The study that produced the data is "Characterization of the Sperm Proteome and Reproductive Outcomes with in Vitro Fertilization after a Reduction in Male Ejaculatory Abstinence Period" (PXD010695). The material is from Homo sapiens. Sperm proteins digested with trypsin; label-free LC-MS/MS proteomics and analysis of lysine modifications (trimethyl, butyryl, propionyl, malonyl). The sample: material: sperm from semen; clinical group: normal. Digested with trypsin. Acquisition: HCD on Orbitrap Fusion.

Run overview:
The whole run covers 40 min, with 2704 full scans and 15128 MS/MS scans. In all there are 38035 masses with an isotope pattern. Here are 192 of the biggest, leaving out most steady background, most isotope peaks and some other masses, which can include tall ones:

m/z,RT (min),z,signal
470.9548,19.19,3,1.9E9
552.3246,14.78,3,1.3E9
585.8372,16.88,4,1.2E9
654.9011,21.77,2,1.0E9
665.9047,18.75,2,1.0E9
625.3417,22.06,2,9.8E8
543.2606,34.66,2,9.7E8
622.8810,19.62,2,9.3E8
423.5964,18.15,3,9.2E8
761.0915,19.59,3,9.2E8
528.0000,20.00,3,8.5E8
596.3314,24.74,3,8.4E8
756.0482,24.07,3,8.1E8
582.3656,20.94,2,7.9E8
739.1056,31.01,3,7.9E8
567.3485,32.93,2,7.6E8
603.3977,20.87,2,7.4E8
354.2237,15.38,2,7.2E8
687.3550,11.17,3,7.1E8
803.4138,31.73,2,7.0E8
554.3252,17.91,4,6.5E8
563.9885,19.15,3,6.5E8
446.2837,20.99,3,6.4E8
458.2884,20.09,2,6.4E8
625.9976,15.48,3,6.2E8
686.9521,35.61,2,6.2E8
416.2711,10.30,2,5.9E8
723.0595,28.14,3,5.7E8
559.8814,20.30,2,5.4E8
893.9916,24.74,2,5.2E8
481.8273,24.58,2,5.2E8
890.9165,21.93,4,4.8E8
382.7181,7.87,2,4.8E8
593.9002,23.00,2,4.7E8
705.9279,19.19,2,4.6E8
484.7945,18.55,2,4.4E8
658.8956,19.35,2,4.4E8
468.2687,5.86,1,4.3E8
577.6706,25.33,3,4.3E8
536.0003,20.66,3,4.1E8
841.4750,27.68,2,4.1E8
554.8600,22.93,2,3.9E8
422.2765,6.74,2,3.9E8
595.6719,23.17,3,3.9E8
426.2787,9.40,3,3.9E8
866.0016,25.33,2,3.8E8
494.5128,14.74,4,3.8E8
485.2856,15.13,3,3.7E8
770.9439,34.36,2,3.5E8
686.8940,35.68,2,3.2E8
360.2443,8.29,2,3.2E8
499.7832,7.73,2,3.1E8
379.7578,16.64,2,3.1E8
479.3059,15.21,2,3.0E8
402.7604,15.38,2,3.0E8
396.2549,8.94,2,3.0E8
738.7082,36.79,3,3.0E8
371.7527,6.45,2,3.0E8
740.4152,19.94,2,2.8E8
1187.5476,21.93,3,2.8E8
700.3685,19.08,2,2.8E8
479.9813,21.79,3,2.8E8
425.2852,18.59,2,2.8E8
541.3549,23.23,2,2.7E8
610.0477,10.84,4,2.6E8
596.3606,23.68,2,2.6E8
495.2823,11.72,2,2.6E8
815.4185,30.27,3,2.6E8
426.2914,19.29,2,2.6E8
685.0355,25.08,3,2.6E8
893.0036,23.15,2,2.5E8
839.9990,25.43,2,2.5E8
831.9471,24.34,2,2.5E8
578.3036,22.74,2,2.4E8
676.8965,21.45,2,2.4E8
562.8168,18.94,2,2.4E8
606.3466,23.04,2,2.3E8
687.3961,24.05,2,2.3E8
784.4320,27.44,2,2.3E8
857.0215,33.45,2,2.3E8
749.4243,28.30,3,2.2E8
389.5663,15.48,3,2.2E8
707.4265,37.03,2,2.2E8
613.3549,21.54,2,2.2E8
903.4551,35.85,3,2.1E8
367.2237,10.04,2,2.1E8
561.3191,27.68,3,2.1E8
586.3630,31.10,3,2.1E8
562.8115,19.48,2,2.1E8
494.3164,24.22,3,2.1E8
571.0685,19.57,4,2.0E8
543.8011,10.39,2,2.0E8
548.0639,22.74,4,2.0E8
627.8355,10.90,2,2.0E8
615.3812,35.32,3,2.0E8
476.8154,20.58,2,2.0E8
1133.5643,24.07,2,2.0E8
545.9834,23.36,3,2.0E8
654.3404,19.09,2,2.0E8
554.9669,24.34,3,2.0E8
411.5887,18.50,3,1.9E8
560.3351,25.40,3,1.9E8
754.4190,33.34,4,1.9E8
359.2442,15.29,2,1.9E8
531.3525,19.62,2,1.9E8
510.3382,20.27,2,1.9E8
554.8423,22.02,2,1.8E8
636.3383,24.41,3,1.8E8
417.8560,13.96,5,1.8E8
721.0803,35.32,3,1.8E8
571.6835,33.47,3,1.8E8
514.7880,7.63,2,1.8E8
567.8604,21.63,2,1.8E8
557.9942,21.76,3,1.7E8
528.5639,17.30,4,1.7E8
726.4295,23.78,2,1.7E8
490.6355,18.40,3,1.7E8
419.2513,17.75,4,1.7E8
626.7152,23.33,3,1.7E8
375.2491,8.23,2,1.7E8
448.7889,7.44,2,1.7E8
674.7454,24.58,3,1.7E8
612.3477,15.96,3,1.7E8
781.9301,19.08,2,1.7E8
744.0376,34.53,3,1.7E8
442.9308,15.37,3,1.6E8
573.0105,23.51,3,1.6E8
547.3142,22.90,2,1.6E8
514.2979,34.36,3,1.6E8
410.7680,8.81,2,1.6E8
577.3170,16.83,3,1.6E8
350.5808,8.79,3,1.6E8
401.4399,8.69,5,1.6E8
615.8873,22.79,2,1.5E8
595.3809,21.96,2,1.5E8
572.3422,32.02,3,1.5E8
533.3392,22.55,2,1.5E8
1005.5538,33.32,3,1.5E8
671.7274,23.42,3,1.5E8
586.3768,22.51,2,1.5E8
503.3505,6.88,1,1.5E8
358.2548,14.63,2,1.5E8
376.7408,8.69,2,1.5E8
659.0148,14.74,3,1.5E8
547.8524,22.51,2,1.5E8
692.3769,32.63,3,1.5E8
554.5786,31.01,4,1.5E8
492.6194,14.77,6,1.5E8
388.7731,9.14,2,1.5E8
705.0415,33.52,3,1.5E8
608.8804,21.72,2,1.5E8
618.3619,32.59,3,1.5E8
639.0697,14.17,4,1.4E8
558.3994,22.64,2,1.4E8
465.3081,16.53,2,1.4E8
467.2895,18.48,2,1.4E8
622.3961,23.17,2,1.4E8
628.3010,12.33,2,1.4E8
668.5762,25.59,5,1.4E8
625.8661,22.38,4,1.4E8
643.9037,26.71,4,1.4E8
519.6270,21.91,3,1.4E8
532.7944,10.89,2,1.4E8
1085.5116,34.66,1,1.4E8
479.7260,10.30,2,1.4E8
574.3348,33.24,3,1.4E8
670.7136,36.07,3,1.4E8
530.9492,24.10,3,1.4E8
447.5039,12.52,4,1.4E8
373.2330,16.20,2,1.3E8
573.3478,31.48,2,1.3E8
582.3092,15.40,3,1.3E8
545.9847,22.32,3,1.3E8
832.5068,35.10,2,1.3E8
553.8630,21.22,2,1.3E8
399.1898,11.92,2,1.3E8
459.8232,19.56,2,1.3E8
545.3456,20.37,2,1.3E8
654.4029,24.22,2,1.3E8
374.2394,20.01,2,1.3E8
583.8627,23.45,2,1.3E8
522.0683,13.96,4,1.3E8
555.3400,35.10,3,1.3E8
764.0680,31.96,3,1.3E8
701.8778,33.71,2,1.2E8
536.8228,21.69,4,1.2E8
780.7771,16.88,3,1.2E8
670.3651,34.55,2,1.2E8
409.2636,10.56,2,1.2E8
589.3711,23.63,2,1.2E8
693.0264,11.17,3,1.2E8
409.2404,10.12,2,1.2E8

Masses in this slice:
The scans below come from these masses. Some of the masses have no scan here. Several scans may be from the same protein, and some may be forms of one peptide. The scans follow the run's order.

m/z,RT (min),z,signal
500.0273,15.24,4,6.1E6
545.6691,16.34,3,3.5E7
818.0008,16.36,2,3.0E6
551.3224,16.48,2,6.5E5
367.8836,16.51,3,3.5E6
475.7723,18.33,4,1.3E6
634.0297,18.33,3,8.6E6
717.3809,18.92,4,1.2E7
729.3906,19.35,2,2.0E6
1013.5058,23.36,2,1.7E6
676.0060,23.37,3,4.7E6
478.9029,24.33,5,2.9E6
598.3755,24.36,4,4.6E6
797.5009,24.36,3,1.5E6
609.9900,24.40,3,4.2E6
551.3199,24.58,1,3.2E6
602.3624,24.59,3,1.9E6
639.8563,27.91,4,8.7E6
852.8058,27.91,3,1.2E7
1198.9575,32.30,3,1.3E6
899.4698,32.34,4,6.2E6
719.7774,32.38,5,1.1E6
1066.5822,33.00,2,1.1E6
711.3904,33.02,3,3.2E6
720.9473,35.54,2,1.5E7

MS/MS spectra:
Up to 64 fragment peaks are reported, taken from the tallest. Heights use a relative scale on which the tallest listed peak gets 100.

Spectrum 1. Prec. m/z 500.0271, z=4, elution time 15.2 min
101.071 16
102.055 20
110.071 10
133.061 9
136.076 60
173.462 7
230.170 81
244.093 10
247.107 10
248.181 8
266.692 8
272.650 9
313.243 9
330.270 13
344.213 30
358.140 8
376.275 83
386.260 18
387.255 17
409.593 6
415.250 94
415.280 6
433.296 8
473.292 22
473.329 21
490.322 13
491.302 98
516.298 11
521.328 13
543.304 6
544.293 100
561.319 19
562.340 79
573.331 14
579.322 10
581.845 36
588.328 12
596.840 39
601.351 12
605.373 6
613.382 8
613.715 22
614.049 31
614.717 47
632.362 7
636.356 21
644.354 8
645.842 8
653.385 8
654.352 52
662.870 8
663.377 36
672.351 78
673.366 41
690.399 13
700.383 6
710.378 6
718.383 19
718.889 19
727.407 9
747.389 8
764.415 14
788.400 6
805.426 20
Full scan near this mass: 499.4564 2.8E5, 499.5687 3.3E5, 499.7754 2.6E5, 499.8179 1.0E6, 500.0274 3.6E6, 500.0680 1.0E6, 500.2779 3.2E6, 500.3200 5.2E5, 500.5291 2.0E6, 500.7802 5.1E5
Fragment matches: 376.275 is y1+ +K[TMT6plex]; 491.302 is y2+ +D; 562.340 is y3+ +A; 690.399 is y4+ +Q; 805.426 is y5+ +D; 581.845 is y6++ +K[TMT6plex]; 663.377 is y7++ +Y; 727.407 is y8++ +Q; 344.213 is b1+ +[TMT6plex]-N; 415.250 is b2+ +A; 544.293 is b3+ +E; 672.351 is b4+ +Q; 596.840 is b6++ +YK[TMT6plex]; 654.352 is b7++ +D; 718.383 is b8++ +Q; 473.292 is y2-H2O+; 673.366 is y4-NH3+; 788.400 is y5-NH3+; 573.331 is y6-NH3++; 718.889 is y8-NH3++; 588.328 is b6-NH3++; 645.842 is b7-NH3++; 387.255 is a2+; 516.298 is a3+; 644.354 is a4+; 244.093 is int DQ; 521.328 is int YK[TMT6plex]; 601.351 is int K[TMT6plex]DQ; 636.356 is int YK[TMT6plex]D; 764.415 is int QYK[TMT6plex]D; 101.071 is Q immonium; 102.055 is E immonium; 136.076 is Y immonium; 230.170 is whole tag
First choice: [TMT6plex]-NAEQYK[TMT6plex]DQADK[TMT6plex]
Probability: 99%

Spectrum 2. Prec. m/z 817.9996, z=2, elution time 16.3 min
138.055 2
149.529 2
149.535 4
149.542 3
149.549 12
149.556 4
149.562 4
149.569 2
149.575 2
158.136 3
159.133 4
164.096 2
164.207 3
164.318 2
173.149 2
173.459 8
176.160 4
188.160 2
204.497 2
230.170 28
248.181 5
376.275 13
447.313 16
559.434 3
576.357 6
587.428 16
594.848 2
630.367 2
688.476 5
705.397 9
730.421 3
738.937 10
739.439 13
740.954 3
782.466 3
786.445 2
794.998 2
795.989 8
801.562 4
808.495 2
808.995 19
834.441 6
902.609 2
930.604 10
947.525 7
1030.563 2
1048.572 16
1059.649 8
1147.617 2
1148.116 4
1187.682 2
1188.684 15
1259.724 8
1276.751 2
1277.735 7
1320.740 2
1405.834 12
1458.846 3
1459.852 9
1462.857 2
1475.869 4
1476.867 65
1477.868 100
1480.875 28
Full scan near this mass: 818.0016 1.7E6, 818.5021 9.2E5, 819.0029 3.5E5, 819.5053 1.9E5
Fragment matches: 376.275 is y1+ +K[TMT6plex]; 447.313 is y2+ +A; 576.357 is y3+ +E; 705.397 is y4+ +E; 834.441 is y5+ +E; 947.525 is y6+ +L; 1048.572 is y7+ +T; 587.428 is b1+ +[TMT6plex]-K[TMT6plex]; 688.476 is b2+ +T; 801.562 is b3+ +L; 930.604 is b4+ +E; 1059.649 is b5+ +E; 1188.684 is b6+ +E; 594.848 is b6++; 1259.724 is b7+ +A; 630.367 is b7++; 1030.563 is y7-H2O+; 559.434 is a1+; 902.609 is a4+; 808.995 is precursor-H2O++; 230.170 is whole tag
First choice: [TMT6plex]-K[TMT6plex]TLEEEAK[TMT6plex]
Probability: 99%

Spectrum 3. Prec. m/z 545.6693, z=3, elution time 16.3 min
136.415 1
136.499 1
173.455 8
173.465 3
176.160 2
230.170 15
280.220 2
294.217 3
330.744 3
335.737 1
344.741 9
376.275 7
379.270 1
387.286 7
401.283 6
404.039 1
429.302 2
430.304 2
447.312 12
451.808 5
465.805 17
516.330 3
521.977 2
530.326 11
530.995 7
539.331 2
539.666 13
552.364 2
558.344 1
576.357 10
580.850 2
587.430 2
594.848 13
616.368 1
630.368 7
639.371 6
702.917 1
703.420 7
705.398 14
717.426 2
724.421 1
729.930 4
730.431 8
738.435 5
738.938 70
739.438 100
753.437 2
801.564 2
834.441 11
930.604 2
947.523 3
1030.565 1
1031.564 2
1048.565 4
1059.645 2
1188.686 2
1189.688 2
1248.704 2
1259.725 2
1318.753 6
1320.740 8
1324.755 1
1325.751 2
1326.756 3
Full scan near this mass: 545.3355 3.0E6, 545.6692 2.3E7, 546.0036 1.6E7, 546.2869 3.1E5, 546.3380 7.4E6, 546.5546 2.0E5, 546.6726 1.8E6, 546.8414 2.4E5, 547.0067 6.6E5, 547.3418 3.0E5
The same neutral mass as scan 2, at another charge and at about the same time. Shared peaks include that scan's b7++, y1+, y2+, y3+, y4+, y5+, y6+ and y7+.
Fragment matches: 376.275 is y1+ +K[TMT6plex]; 447.312 is y2+ +A; 576.357 is y3+ +E; 705.398 is y4+ +E; 834.441 is y5+ +E; 947.523 is y6+ +L; 1048.565 is y7+ +T; 587.430 is b1+ +[TMT6plex]-K[TMT6plex]; 294.217 is b1++; 344.741 is b2++ +T; 801.564 is b3+ +L; 401.283 is b3++; 930.604 is b4+ +E; 465.805 is b4++; 1059.645 is b5+ +E; 530.326 is b5++; 1188.686 is b6+ +E; 594.848 is b6++; 1259.725 is b7+ +A; 630.368 is b7++; 429.302 is y2-H2O+; 558.344 is y3-H2O+; 1030.565 is y7-H2O+; 335.737 is b2-H2O++; 539.666 is precursor-H2O+++; 230.170 is whole tag; 1189.688 is b6+ 13C
First choice: [TMT6plex]-K[TMT6plex]TLEEEAK[TMT6plex]
Probability: 99%

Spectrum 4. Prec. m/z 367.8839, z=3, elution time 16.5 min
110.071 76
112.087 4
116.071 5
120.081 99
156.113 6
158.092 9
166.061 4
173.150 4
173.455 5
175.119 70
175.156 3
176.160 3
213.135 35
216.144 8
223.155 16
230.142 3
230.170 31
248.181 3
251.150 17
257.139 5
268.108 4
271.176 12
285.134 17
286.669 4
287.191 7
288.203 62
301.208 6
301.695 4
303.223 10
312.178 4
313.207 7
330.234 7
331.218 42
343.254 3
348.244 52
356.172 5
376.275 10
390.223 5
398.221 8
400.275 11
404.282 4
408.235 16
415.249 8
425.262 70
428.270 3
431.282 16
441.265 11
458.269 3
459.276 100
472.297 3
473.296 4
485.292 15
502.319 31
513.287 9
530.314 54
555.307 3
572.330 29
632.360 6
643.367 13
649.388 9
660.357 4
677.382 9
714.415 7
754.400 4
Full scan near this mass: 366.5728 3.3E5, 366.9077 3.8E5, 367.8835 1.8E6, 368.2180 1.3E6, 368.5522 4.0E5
Fragment matches: 175.119 is y1+ +R; 288.203 is y2+ +L; 425.262 is y3+ +H; 213.135 is y3++; 572.330 is y4+ +F; 286.669 is y4++; 643.367 is y5+ +A; 331.218 is b1+ +[TMT6plex]-T; 459.276 is b2+ +Q; 530.314 is b3+ +A; 677.382 is b4+ +F; 158.092 is y1-NH3+; 271.176 is y2-NH3+; 408.235 is y3-NH3+; 555.307 is y4-NH3+; 754.400 is y6-NH3+; 441.265 is b2-H2O+; 513.287 is b3-NH3+; 660.357 is b4-NH3+; 303.223 is a1+; 431.282 is a2+; 502.319 is a3+; 649.388 is a4+; 223.155 is int HL-CO; 251.150 is int HL; 257.139 is int FH-CO; 285.134 is int FH; 356.172 is int AFH; 398.221 is int FHL; 110.071 is H immonium; 112.087 is R-NH3 immonium; 120.081 is F immonium; 230.170 is whole tag
First choice: [TMT6plex]-TQAFHLR
Probability: 99%

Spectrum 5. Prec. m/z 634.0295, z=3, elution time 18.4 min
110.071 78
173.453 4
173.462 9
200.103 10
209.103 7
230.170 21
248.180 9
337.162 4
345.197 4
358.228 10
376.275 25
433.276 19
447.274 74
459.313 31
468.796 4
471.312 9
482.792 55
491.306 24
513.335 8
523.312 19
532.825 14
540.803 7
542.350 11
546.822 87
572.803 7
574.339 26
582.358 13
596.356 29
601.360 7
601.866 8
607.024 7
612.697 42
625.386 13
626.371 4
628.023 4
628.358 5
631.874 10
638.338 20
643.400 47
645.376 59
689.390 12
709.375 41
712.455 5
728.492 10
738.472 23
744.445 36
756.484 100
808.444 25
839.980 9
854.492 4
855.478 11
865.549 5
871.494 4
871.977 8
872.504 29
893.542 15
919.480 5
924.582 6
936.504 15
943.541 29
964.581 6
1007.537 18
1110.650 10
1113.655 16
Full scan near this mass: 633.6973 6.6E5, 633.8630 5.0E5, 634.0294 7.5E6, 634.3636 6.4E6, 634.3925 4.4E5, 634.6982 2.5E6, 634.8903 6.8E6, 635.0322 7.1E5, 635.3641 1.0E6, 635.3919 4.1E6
Fragment matches: 376.275 is y1+ +K[TMT6plex]; 523.312 is y2+ +M[Oxidation]; 638.338 is y3+ +D; 709.375 is y4+ +A; 808.444 is y5+ +V; 936.504 is y6+ +Q; 1007.537 is y7+ +A; 572.803 is y8++ +H; 358.228 is b1+ +[TMT6plex]-Q; 471.312 is b2+ +I; 542.350 is b3+ +A; 643.400 is b4+ +T; 756.484 is b5+ +L; 893.542 is b6+ +H; 447.274 is b6++; 964.581 is b7+ +A; 482.792 is b7++; 546.822 is b8++ +Q; 596.356 is b9++ +V; 631.874 is b10++ +A; 689.390 is b11++ +D; 459.313 is y2-CH4SO+; 574.339 is y3-CH4SO+; 645.376 is y4-CH4SO+; 744.445 is y5-CH4SO+; 872.504 is y6-CH4SO+; 919.480 is y6-NH3+; 943.541 is y7-CH4SO+; 540.803 is y8-CH4SO++; 625.386 is b4-H2O+; 626.371 is b4-NH3+; 738.472 is b5-H2O+; 728.492 is a5+; 865.549 is a6+; 612.697 is precursor-CH4SO+++; 628.023 is precursor-H2O+++; 628.358 is precursor-NH3+++; 200.103 is int AQ; 209.103 is int HA; 337.162 is int HAQ; 110.071 is H immonium; 230.170 is whole tag
First choice: [TMT6plex]-QIATLHAQVADM[Oxidation]K[TMT6plex]
Probability: 99%

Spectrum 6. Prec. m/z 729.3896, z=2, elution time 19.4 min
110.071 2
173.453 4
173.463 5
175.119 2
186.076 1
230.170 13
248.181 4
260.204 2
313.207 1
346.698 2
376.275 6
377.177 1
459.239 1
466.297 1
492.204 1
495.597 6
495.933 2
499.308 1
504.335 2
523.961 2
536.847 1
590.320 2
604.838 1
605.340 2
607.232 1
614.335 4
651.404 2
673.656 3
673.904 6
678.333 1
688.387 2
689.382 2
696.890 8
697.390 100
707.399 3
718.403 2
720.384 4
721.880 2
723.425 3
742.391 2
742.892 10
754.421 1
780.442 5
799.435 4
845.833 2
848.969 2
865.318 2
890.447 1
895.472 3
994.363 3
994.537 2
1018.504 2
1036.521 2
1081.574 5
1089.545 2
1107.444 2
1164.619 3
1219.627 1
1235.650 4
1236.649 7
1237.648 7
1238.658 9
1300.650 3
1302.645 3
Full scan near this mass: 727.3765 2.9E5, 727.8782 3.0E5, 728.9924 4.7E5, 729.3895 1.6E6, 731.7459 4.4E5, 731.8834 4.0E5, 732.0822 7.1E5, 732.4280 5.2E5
Fragment matches: 376.275 is y1+ +K[TMT6plex]; 504.335 is y2+ +Q; 651.404 is y3+ +F; 780.442 is y4+ +E; 895.472 is y5+ +D; 994.537 is y6+ +V; 1081.574 is y7+ +S; 678.333 is b4+; 499.308 is b3-CH4SO+; 614.335 is b4-CH4SO+; 890.447 is b6-CH4SO+; 1018.504 is b7-CH4SO+; 697.390 is precursor-CH4SO++; 720.384 is precursor-H2O++; 230.170 is whole tag
First choice: [TMT6plex]-M[Oxidation]SVDEFQK[TMT6plex]
Probability: 90%

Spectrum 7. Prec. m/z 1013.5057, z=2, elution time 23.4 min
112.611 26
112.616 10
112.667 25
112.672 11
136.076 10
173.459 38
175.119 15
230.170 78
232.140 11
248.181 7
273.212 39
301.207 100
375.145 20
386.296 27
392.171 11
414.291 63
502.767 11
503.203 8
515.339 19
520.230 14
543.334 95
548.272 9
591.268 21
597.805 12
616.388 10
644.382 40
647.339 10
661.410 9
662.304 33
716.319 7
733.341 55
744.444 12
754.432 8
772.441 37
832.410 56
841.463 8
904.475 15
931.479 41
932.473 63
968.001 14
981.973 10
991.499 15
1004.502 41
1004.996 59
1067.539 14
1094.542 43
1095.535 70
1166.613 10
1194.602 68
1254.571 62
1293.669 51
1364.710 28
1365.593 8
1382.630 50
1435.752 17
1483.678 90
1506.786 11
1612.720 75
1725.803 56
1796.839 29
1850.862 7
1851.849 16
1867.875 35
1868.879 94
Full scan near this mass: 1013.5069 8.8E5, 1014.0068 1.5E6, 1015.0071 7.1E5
Fragment matches: 175.119 is y1+ +R; 232.140 is y2+ +G; 392.171 is y3+ +C[Carbamidomethyl]; 520.230 is y4+ +Q; 591.268 is y5+ +A; 662.304 is y6+ +A; 733.341 is y7+ +A; 832.410 is y8+ +V; 931.479 is y9+ +V; 1094.542 is y10+ +Y; 1254.571 is y11+ +C[Carbamidomethyl]; 1382.630 is y12+ +Q; 1483.678 is y13+ +T; 1612.720 is y14+ +E; 1725.803 is y15+ +I; 301.207 is b1+ +[TMT6plex]-A; 414.291 is b2+ +I; 543.334 is b3+ +E; 644.382 is b4+ +T; 772.441 is b5+ +Q; 932.473 is b6+ +C[Carbamidomethyl]; 1095.535 is b7+ +Y; 1194.602 is b8+ +V; 1293.669 is b9+ +V; 1364.710 is b10+ +A; 1435.752 is b11+ +A; 1506.786 is b12+ +A; 375.145 is y3-NH3+; 503.203 is y4-NH3+; 716.319 is y7-NH3+; 1365.593 is y12-NH3+; 754.432 is b5-H2O+; 273.212 is a1+; 386.296 is a2+; 515.339 is a3+; 616.388 is a4+; 744.444 is a5+; 904.475 is a6+; 1067.539 is a7+; 1166.613 is a8+; 1004.502 is precursor-H2O++; 1004.996 is precursor-NH3++; 136.076 is Y immonium; 230.170 is whole tag
First choice: [TMT6plex]-AIETQC[Carbamidomethyl]YVVAAAQC[Carbamidomethyl]GR
Probability: 99%

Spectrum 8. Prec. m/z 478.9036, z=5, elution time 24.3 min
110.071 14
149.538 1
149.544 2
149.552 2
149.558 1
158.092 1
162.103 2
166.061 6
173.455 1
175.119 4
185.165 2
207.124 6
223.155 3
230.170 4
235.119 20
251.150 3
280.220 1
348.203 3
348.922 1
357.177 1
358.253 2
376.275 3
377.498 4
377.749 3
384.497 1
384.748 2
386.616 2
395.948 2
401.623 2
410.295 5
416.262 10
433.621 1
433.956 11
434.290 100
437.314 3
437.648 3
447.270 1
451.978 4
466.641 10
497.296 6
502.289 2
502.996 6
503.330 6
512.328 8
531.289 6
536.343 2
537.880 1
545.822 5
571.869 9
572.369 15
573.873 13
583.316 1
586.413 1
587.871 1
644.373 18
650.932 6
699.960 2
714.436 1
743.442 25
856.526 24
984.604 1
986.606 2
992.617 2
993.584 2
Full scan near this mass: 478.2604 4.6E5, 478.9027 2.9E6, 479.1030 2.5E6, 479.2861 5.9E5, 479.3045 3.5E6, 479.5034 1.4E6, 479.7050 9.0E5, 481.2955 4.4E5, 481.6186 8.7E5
Fragment matches: 175.119 is y1+ +R; 416.262 is y3+ +QL; 531.289 is y4+ +D; 644.373 is y5+ +L; 743.442 is y6+ +V; 856.526 is y7+ +L; 993.584 is y8+ +H; 497.296 is y8++; 545.822 is y9++ +P; 395.948 is b5+++; 650.932 is b6++ +D; 434.290 is b6+++; 466.641 is b7+++ +P; 512.328 is b8+++ +H; 158.092 is y1-NH3+; 207.124 is int PH-CO; 223.155 is int HL-CO; 235.119 is int PH; 251.150 is int HL; 348.203 is int PHL; 357.177 is int LDQ; 447.270 is int PHLV; 110.071 is H immonium; 230.170 is whole tag
First choice: [TMT6plex]-K[TMT6plex]AGK[TMT6plex]LDPHLVLDQLR
Probability: 99%

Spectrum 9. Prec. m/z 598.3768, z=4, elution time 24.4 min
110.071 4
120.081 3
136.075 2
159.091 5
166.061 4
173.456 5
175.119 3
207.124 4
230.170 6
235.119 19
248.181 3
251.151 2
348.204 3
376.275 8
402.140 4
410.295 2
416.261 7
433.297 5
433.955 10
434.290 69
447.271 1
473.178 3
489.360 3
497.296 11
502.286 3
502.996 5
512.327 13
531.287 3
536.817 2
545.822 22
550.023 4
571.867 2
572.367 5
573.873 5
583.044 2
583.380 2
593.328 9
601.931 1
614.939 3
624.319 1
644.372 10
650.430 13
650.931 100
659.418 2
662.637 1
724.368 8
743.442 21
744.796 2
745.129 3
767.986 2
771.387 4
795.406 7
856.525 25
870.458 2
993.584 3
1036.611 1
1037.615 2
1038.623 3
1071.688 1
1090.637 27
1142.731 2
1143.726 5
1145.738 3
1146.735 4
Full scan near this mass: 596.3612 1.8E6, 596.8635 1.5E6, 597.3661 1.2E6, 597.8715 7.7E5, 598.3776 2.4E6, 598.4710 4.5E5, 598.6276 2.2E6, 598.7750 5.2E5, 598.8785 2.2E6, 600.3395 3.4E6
Same neutral mass as scan 8, at another charge and at about the same time. Recurring here: scan 8's y3+, y4+, y5+, y6+, y7+, y8+, y8++ and y9++.
Fragment matches: 175.119 is y1+ +R; 416.261 is y3+ +QL; 531.287 is y4+ +D; 644.372 is y5+ +L; 743.442 is y6+ +V; 856.525 is y7+ +L; 993.584 is y8+ +H; 497.296 is y8++; 1090.637 is y9+ +P; 545.822 is y9++; 650.931 is b6++; 434.290 is b6+++; 767.986 is b8++ +PH; 512.327 is b8+++; 550.023 is b9+++ +L; 583.044 is b10+++ +V; 536.817 is y9-H2O++; 207.124 is int PH-CO; 235.119 is int PH; 251.151 is int HL; 348.204 is int PHL; 447.271 is int PHLV; 110.071 is H immonium; 230.170 is whole tag; 583.380 is b10+++ 13C
First choice: [TMT6plex]-K[TMT6plex]AGK[TMT6plex]LDPHLVLDQLR
Probability: 99%

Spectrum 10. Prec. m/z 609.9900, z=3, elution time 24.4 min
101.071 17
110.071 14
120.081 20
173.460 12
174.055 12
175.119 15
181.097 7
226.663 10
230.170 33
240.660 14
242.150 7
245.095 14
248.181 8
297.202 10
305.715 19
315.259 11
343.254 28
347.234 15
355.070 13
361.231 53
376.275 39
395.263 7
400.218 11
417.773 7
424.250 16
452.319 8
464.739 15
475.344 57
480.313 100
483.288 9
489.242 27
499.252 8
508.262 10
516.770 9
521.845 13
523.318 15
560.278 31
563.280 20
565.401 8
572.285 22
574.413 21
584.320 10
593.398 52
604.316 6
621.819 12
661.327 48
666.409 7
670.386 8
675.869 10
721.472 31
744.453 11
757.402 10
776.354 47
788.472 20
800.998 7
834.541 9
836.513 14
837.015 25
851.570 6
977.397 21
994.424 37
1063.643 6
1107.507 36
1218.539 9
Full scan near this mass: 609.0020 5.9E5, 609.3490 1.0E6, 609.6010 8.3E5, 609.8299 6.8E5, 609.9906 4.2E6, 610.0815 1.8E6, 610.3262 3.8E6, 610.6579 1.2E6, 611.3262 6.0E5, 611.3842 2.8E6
Fragment matches: 175.119 is y1+ +R; 489.242 is y4+ +GQE; 560.278 is y5+ +A; 661.327 is y6+ +T; 776.354 is y7+ +D; 994.424 is y8+ +W[Dioxidation]; 1107.507 is y9+ +L; 343.254 is b1+ +[TMT6plex]-I; 480.313 is b2+ +H; 240.660 is b2++; 593.398 is b3+ +L; 297.202 is b3++; 361.231 is b4++ +Q; 834.541 is b5+ +L; 417.773 is b5++; 584.320 is b7++ +W[Dioxidation]D; 977.397 is y8-NH3+; 1218.539 is y10-NH3+; 315.259 is a1+; 452.319 is a2+; 565.401 is a3+; 604.316 is precursor-NH3+++; 242.150 is int LQ; 101.071 is Q immonium; 110.071 is H immonium; 230.170 is whole tag
First choice: [TMT6plex]-IHLQLW[Dioxidation]DTAGQER
Probability: 90%

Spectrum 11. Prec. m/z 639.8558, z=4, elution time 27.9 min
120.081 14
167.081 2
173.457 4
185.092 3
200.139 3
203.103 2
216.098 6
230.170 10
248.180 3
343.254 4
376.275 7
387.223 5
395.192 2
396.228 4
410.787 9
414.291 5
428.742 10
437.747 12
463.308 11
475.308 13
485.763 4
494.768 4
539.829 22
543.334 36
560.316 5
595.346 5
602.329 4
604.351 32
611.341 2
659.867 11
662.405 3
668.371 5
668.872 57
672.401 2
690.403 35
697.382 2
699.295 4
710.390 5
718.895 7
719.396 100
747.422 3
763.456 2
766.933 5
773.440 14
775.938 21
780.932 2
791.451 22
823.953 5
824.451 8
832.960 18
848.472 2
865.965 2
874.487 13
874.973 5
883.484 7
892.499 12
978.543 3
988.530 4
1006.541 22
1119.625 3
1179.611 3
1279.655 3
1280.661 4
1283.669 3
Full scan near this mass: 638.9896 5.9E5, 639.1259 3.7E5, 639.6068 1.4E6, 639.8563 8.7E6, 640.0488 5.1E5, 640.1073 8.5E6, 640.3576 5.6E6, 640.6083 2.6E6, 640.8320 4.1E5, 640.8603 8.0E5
Fragment matches: 376.275 is y1+ +K[TMT6plex]; 463.308 is y2+ +S; 410.787 is y3++ +K[TMT6plex]; 475.308 is y4++ +E; 539.829 is y5++ +E; 604.351 is y6++ +E; 668.872 is y7++ +E; 719.396 is y8++ +T; 775.938 is y9++ +L; 832.960 is y10++ +N; 883.484 is y11++ +T; 343.254 is b1+ +[TMT6plex]-I; 414.291 is b2+ +A; 543.334 is b3+ +E; 690.403 is b4+ +F; 791.451 is b5+ +T; 892.499 is b6+ +T; 1006.541 is b7+ +N; 1119.625 is b8+ +L; 595.346 is y6-H2O++; 659.867 is y7-H2O++; 710.390 is y8-H2O++; 766.933 is y9-H2O++; 823.953 is y10-H2O++; 824.451 is y10-NH3++; 874.973 is y11-NH3++; 773.440 is b5-H2O+; 874.487 is b6-H2O+; 988.530 is b7-H2O+; 662.405 is a4+; 763.456 is a5+; 978.543 is a7+; 185.092 is int TT-H2O; 203.103 is int TT; 216.098 is int TN; 120.081 is F immonium; 230.170 is whole tag
First choice: [TMT6plex]-IAEFTTNLTEEEEK[TMT6plex]SK[TMT6plex]
Probability: 99%

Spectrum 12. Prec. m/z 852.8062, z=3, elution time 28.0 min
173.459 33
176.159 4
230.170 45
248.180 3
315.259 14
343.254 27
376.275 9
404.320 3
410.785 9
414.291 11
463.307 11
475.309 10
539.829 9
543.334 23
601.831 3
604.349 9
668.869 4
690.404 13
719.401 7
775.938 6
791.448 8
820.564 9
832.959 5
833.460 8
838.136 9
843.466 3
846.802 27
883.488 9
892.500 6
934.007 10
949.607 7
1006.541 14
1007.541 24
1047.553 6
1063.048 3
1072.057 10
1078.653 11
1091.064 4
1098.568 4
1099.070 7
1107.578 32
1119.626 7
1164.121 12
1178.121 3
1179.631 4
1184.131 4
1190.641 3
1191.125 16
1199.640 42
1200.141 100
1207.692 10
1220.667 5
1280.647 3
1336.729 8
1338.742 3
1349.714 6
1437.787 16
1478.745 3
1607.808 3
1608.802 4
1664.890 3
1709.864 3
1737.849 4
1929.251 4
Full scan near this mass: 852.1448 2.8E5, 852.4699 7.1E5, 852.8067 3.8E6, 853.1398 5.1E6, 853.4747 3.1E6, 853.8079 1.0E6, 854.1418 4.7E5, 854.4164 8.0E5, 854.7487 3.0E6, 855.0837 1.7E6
Same neutral mass as scan 11, at another charge and at about the same time. Shared peaks include scan 11's y4++, y5++, y6++, y7++, y8++, y9++, y10++ and y11++.
Fragment matches: 376.275 is y1+ +K[TMT6plex]; 463.307 is y2+ +S; 820.564 is y3+ +K[TMT6plex]; 410.785 is y3++; 949.607 is y4+ +E; 475.309 is y4++; 1078.653 is y5+ +E; 539.829 is y5++; 1207.692 is y6+ +E; 604.349 is y6++; 1336.729 is y7+ +E; 668.869 is y7++; 1437.787 is y8+ +T; 719.401 is y8++; 775.938 is y9++ +L; 832.959 is y10++ +N; 883.488 is y11++ +T; 934.007 is y12++ +T; 1007.541 is y13++ +F; 1072.057 is y14++ +E; 1107.578 is y15++ +A; 343.254 is b1+ +[TMT6plex]-I; 414.291 is b2+ +A; 543.334 is b3+ +E; 690.404 is b4+ +F; 791.448 is b5+ +T; 892.500 is b6+ +T; 1006.541 is b7+ +N; 1119.626 is b8+ +L; 1220.667 is b9+ +T; 1349.714 is b10+ +E; 1478.745 is b11+ +E; 1607.808 is b12+ +E; 1047.553 is b14++ +EK[TMT6plex]; 1091.064 is b15++ +S; 1063.048 is y14-H2O++; 1098.568 is y15-H2O++; 1099.070 is y15-NH3++; 315.259 is a1+; 846.802 is precursor-H2O+++; 230.170 is whole tag; 833.460 is y10++ 13C; 1608.802 is b12+ 13C
First choice: [TMT6plex]-IAEFTTNLTEEEEK[TMT6plex]SK[TMT6plex]
Probability: 99%

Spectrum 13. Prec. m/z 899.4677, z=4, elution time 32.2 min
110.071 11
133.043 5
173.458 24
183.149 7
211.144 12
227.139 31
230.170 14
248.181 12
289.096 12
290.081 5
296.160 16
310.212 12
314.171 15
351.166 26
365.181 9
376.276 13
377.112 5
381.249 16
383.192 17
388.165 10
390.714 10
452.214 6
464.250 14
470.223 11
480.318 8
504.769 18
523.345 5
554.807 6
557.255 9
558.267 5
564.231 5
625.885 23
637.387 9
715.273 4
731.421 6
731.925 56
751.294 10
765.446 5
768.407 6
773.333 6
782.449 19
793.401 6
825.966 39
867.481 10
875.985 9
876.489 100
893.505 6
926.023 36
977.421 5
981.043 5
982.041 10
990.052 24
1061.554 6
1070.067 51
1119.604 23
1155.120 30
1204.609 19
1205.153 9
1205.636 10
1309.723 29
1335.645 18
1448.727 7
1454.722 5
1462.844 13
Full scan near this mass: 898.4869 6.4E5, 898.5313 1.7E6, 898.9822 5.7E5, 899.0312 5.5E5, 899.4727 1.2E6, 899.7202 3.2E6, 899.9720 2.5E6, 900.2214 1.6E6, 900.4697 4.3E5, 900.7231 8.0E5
Fragment matches: 376.276 is y1+ +K[TMT6plex]; 523.345 is y2+ +F; 637.387 is y3+ +N; 765.446 is y4+ +Q; 893.505 is y5+ +Q; 625.885 is y6++ +K[TMT6plex]; 1462.844 is y8+ +PD; 731.925 is y8++; 782.449 is y9++ +T; 825.966 is y10++ +S; 876.489 is y11++ +T; 926.023 is y12++ +V; 990.052 is y13++ +Q; 1070.067 is y14++ +C[Carbamidomethyl]; 1119.604 is y15++ +V; 1155.120 is y16++ +A; 1309.723 is y19++ +PLV; 227.139 is b2+ +[Acetyl]-AI; 314.171 is b3+ +S; 977.421 is b9+; 867.481 is y11-H2O++; 981.043 is y13-H2O++; 1061.554 is y14-NH3++; 296.160 is b3-H2O+; 383.192 is b4-H2O+; 470.223 is b5-H2O+; 557.255 is b6-H2O+; 183.149 is int LP-CO; 211.144 is int LP; 289.096 is int C[Carbamidomethyl]Q; 290.081 is int C[Carbamidomethyl]E; 310.212 is int PLV; 377.112 is int SC[Carbamidomethyl]E; 381.249 is int PLVA; 388.165 is int VC[Carbamidomethyl]Q; 480.318 is int PLVAV; 133.043 is C(cam) immonium; 230.170 is whole tag
First choice: [Acetyl]-AISSSSC[Carbamidomethyl]ELPLVAVC[Carbamidomethyl]QVTSTPDK[TMT6plex]QQNFK[TMT6plex]
Probability: 99%

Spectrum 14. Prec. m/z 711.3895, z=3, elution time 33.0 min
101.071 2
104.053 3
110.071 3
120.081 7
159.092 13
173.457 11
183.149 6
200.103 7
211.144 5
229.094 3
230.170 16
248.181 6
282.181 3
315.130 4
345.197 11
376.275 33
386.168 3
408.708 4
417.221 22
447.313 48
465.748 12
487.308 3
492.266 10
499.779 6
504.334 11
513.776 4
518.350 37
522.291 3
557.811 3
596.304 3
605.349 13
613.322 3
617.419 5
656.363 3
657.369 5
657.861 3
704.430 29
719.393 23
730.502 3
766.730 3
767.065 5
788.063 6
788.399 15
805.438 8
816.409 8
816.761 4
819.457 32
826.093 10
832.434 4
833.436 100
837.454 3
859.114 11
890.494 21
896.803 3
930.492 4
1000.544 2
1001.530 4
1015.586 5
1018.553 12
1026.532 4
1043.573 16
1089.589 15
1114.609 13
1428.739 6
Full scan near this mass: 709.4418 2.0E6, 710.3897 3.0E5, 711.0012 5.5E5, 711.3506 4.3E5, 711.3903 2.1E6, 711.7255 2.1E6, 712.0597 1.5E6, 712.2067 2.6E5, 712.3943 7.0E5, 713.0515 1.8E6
Fragment matches: 376.275 is y1+ +K[TMT6plex]; 447.313 is y2+ +A; 518.350 is y3+ +A; 704.430 is y4+ +W; 819.457 is y5+ +D; 890.494 is y6+ +A; 1018.553 is y7+ +Q; 1089.589 is y8+ +A; 345.197 is b1+ +[TMT6plex]-N[Deamidated]; 492.266 is b2+ +F; 605.349 is b3+ +I; 719.393 is b4+ +N; 833.436 is b5+ +N; 930.492 is b6+ +P; 1043.573 is b7+ +L; 1114.609 is b8+ +A; 1428.739 is b11+ +QAD; 1000.544 is y7-H2O+; 1001.530 is y7-NH3+; 816.409 is b5-NH3+; 805.438 is a5+; 183.149 is int PL-CO; 200.103 is int AQ; 211.144 is int PL; 229.094 is int NN; 282.181 is int PLA; 315.130 is int QAD; 386.168 is int AQAD; 596.304 is int PLAQAD; 101.071 is Q immonium; 120.081 is F immonium; 159.092 is W immonium; 230.170 is whole tag
First choice: [TMT6plex]-N[Deamidated]FINNPLAQADWAAK[TMT6plex]
Probability: 99%

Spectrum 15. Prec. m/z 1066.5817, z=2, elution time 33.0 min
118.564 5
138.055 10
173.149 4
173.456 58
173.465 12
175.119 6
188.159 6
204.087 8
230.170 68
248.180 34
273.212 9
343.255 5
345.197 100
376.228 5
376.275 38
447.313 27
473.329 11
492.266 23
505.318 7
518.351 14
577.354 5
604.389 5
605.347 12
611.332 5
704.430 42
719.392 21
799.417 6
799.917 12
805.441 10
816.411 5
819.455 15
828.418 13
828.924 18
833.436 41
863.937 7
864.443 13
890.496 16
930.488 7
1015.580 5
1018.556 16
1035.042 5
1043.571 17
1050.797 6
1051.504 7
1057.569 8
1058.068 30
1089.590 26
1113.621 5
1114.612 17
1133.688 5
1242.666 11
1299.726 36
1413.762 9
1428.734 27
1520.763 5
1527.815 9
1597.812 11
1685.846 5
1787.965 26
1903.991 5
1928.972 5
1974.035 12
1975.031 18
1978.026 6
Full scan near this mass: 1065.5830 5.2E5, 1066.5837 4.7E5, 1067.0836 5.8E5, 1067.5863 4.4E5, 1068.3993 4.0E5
The same neutral mass as scan 14, at another charge and at about the same time. Shared peaks include that scan's y1+, y2+, y3+, y4+, y5+, y6+, y7+ and y8+.
Fragment matches: 376.275 is y1+ +K[TMT6plex]; 447.313 is y2+ +A; 518.351 is y3+ +A; 704.430 is y4+ +W; 819.455 is y5+ +D; 890.496 is y6+ +A; 1018.556 is y7+ +Q; 1089.590 is y8+ +A; 1299.726 is y10+ +PL; 1413.762 is y11+ +N; 1527.815 is y12+ +N; 1787.965 is y14+ +FI; 345.197 is b1+ +[TMT6plex]-N[Deamidated]; 492.266 is b2+ +F; 605.347 is b3+ +I; 719.392 is b4+ +N; 833.436 is b5+ +N; 930.488 is b6+ +P; 1043.571 is b7+ +L; 1114.612 is b8+ +A; 1242.666 is b9+ +Q; 1428.734 is b11+ +AD; 1685.846 is b13+ +WA; 816.411 is b5-NH3+; 577.354 is a3+; 805.441 is a5+; 1015.580 is a7+; 1057.569 is precursor-H2O++; 1058.068 is precursor-NH3++; 230.170 is whole tag
First choice: [TMT6plex]-N[Deamidated]FINNPLAQADWAAK[TMT6plex]
Probability: 99%

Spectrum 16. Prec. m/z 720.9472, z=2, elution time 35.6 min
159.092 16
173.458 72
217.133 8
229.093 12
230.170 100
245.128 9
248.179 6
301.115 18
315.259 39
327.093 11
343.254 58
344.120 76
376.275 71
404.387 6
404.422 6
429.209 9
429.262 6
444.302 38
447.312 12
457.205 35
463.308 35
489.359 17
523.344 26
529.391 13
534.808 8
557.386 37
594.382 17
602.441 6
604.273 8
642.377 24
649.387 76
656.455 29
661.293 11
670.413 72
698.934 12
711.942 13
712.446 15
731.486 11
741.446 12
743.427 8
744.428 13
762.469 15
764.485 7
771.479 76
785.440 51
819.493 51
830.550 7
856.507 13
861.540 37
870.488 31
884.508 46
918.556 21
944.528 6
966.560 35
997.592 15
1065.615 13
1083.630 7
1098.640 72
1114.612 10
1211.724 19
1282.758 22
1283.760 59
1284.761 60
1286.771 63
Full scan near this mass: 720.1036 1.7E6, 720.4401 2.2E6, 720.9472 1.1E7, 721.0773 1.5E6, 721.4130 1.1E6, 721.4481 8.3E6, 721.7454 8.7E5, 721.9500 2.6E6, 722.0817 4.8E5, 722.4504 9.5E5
Fragment matches: 376.275 is y1+ +K[TMT6plex]; 523.344 is y2+ +F; 670.413 is y3+ +F; 785.440 is y4+ +D; 884.508 is y5+ +V; 997.592 is y6+ +I; 1098.640 is y7+ +T; 343.254 is b1+ +[TMT6plex]-I; 444.302 is b2+ +T; 557.386 is b3+ +I; 656.455 is b4+ +V; 771.479 is b5+ +D; 918.556 is b6+ +F; 1065.615 is b7+ +F; 315.259 is a1+; 529.391 is a3+; 711.942 is precursor-H2O++; 230.170 is whole tag; 712.446 is precursor-H2O++ 13C
First choice: [TMT6plex]-ITIVDFFK[TMT6plex]
Probability: 99%
Probable co-eluting peptide: [TMT6plex]-AAGVNVEPFWPGLFAK[TMT6plex] (3+), giving 447.312 is y2+; 594.382 is y3+; 642.377 is b5+; 741.446 is b6+; 764.485 is y5+; 861.540 is y6+; 870.488 is b7+; 1114.612 is b9+

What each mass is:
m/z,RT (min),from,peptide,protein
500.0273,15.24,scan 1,[TMT6plex]-NAEQYK[TMT6plex]DQADK[TMT6plex],MYH9
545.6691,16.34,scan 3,[TMT6plex]-K[TMT6plex]TLEEEAK[TMT6plex],MYH9
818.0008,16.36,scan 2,[TMT6plex]-K[TMT6plex]TLEEEAK[TMT6plex],MYH9
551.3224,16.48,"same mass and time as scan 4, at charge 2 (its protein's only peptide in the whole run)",[TMT6plex]-TQAFHLR,CFAP74 (rests on one peptide)
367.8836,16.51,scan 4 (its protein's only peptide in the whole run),[TMT6plex]-TQAFHLR,CFAP74 (rests on one peptide)
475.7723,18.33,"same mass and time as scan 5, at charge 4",[TMT6plex]-QIATLHAQVADM[Oxidation]K[TMT6plex],MYH9
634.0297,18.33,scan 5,[TMT6plex]-QIATLHAQVADM[Oxidation]K[TMT6plex],MYH9
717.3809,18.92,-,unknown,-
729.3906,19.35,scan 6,[TMT6plex]-M[Oxidation]SVDEFQK[TMT6plex],LRRC74A
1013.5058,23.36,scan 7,[TMT6plex]-AIETQC[Carbamidomethyl]YVVAAAQC[Carbamidomethyl]GR,NIT1
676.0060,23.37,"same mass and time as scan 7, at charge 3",[TMT6plex]-AIETQC[Carbamidomethyl]YVVAAAQC[Carbamidomethyl]GR,NIT1
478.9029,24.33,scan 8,[TMT6plex]-K[TMT6plex]AGK[TMT6plex]LDPHLVLDQLR,MYH9
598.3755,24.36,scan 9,[TMT6plex]-K[TMT6plex]AGK[TMT6plex]LDPHLVLDQLR,MYH9
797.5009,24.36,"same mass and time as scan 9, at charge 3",[TMT6plex]-K[TMT6plex]AGK[TMT6plex]LDPHLVLDQLR,MYH9
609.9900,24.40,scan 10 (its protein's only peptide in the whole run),[TMT6plex]-IHLQLW[Dioxidation]DTAGQER,RAB27A (rests on one peptide)
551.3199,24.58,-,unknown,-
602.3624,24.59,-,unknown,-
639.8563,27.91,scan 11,[TMT6plex]-IAEFTTNLTEEEEK[TMT6plex]SK[TMT6plex],MYH9
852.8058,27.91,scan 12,[TMT6plex]-IAEFTTNLTEEEEK[TMT6plex]SK[TMT6plex],MYH9
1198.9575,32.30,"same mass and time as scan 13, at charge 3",[Acetyl]-AISSSSC[Carbamidomethyl]ELPLVAVC[Carbamidomethyl]QVTSTPDK[TMT6plex]QQNFK[TMT6plex],NIT1
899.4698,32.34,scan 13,[Acetyl]-AISSSSC[Carbamidomethyl]ELPLVAVC[Carbamidomethyl]QVTSTPDK[TMT6plex]QQNFK[TMT6plex],NIT1
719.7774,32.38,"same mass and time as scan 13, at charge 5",[Acetyl]-AISSSSC[Carbamidomethyl]ELPLVAVC[Carbamidomethyl]QVTSTPDK[TMT6plex]QQNFK[TMT6plex],NIT1
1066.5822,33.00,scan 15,[TMT6plex]-N[Deamidated]FINNPLAQADWAAK[TMT6plex],MYH9
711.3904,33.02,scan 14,[TMT6plex]-N[Deamidated]FINNPLAQADWAAK[TMT6plex],MYH9
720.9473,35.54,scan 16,[TMT6plex]-ITIVDFFK[TMT6plex],LRRC74A

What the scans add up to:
- Scans 1, 2, 3, 5, 8, 9, 11, 12, 14 and 15: 6 peptides of Myosin-9 (MYH9, P35579). These scans cover residues 15-29, 679-693, 1001-1016, 1174-1181, 1358-1370 and 1857-1867 of its 1960 residues.
- Scans 6 and 16: 2 peptides of Leucine-rich repeat-containing protein 74A (LRRC74A, Q0VAA2). These scans cover residues 425-432 and 442-449 of its 488 residues.
- Scans 7 and 13: 2 peptides of Deaminated glutathione amidase (NIT1, Q86X76). These scans cover residues 38-65 and 246-261 of its 327 residues.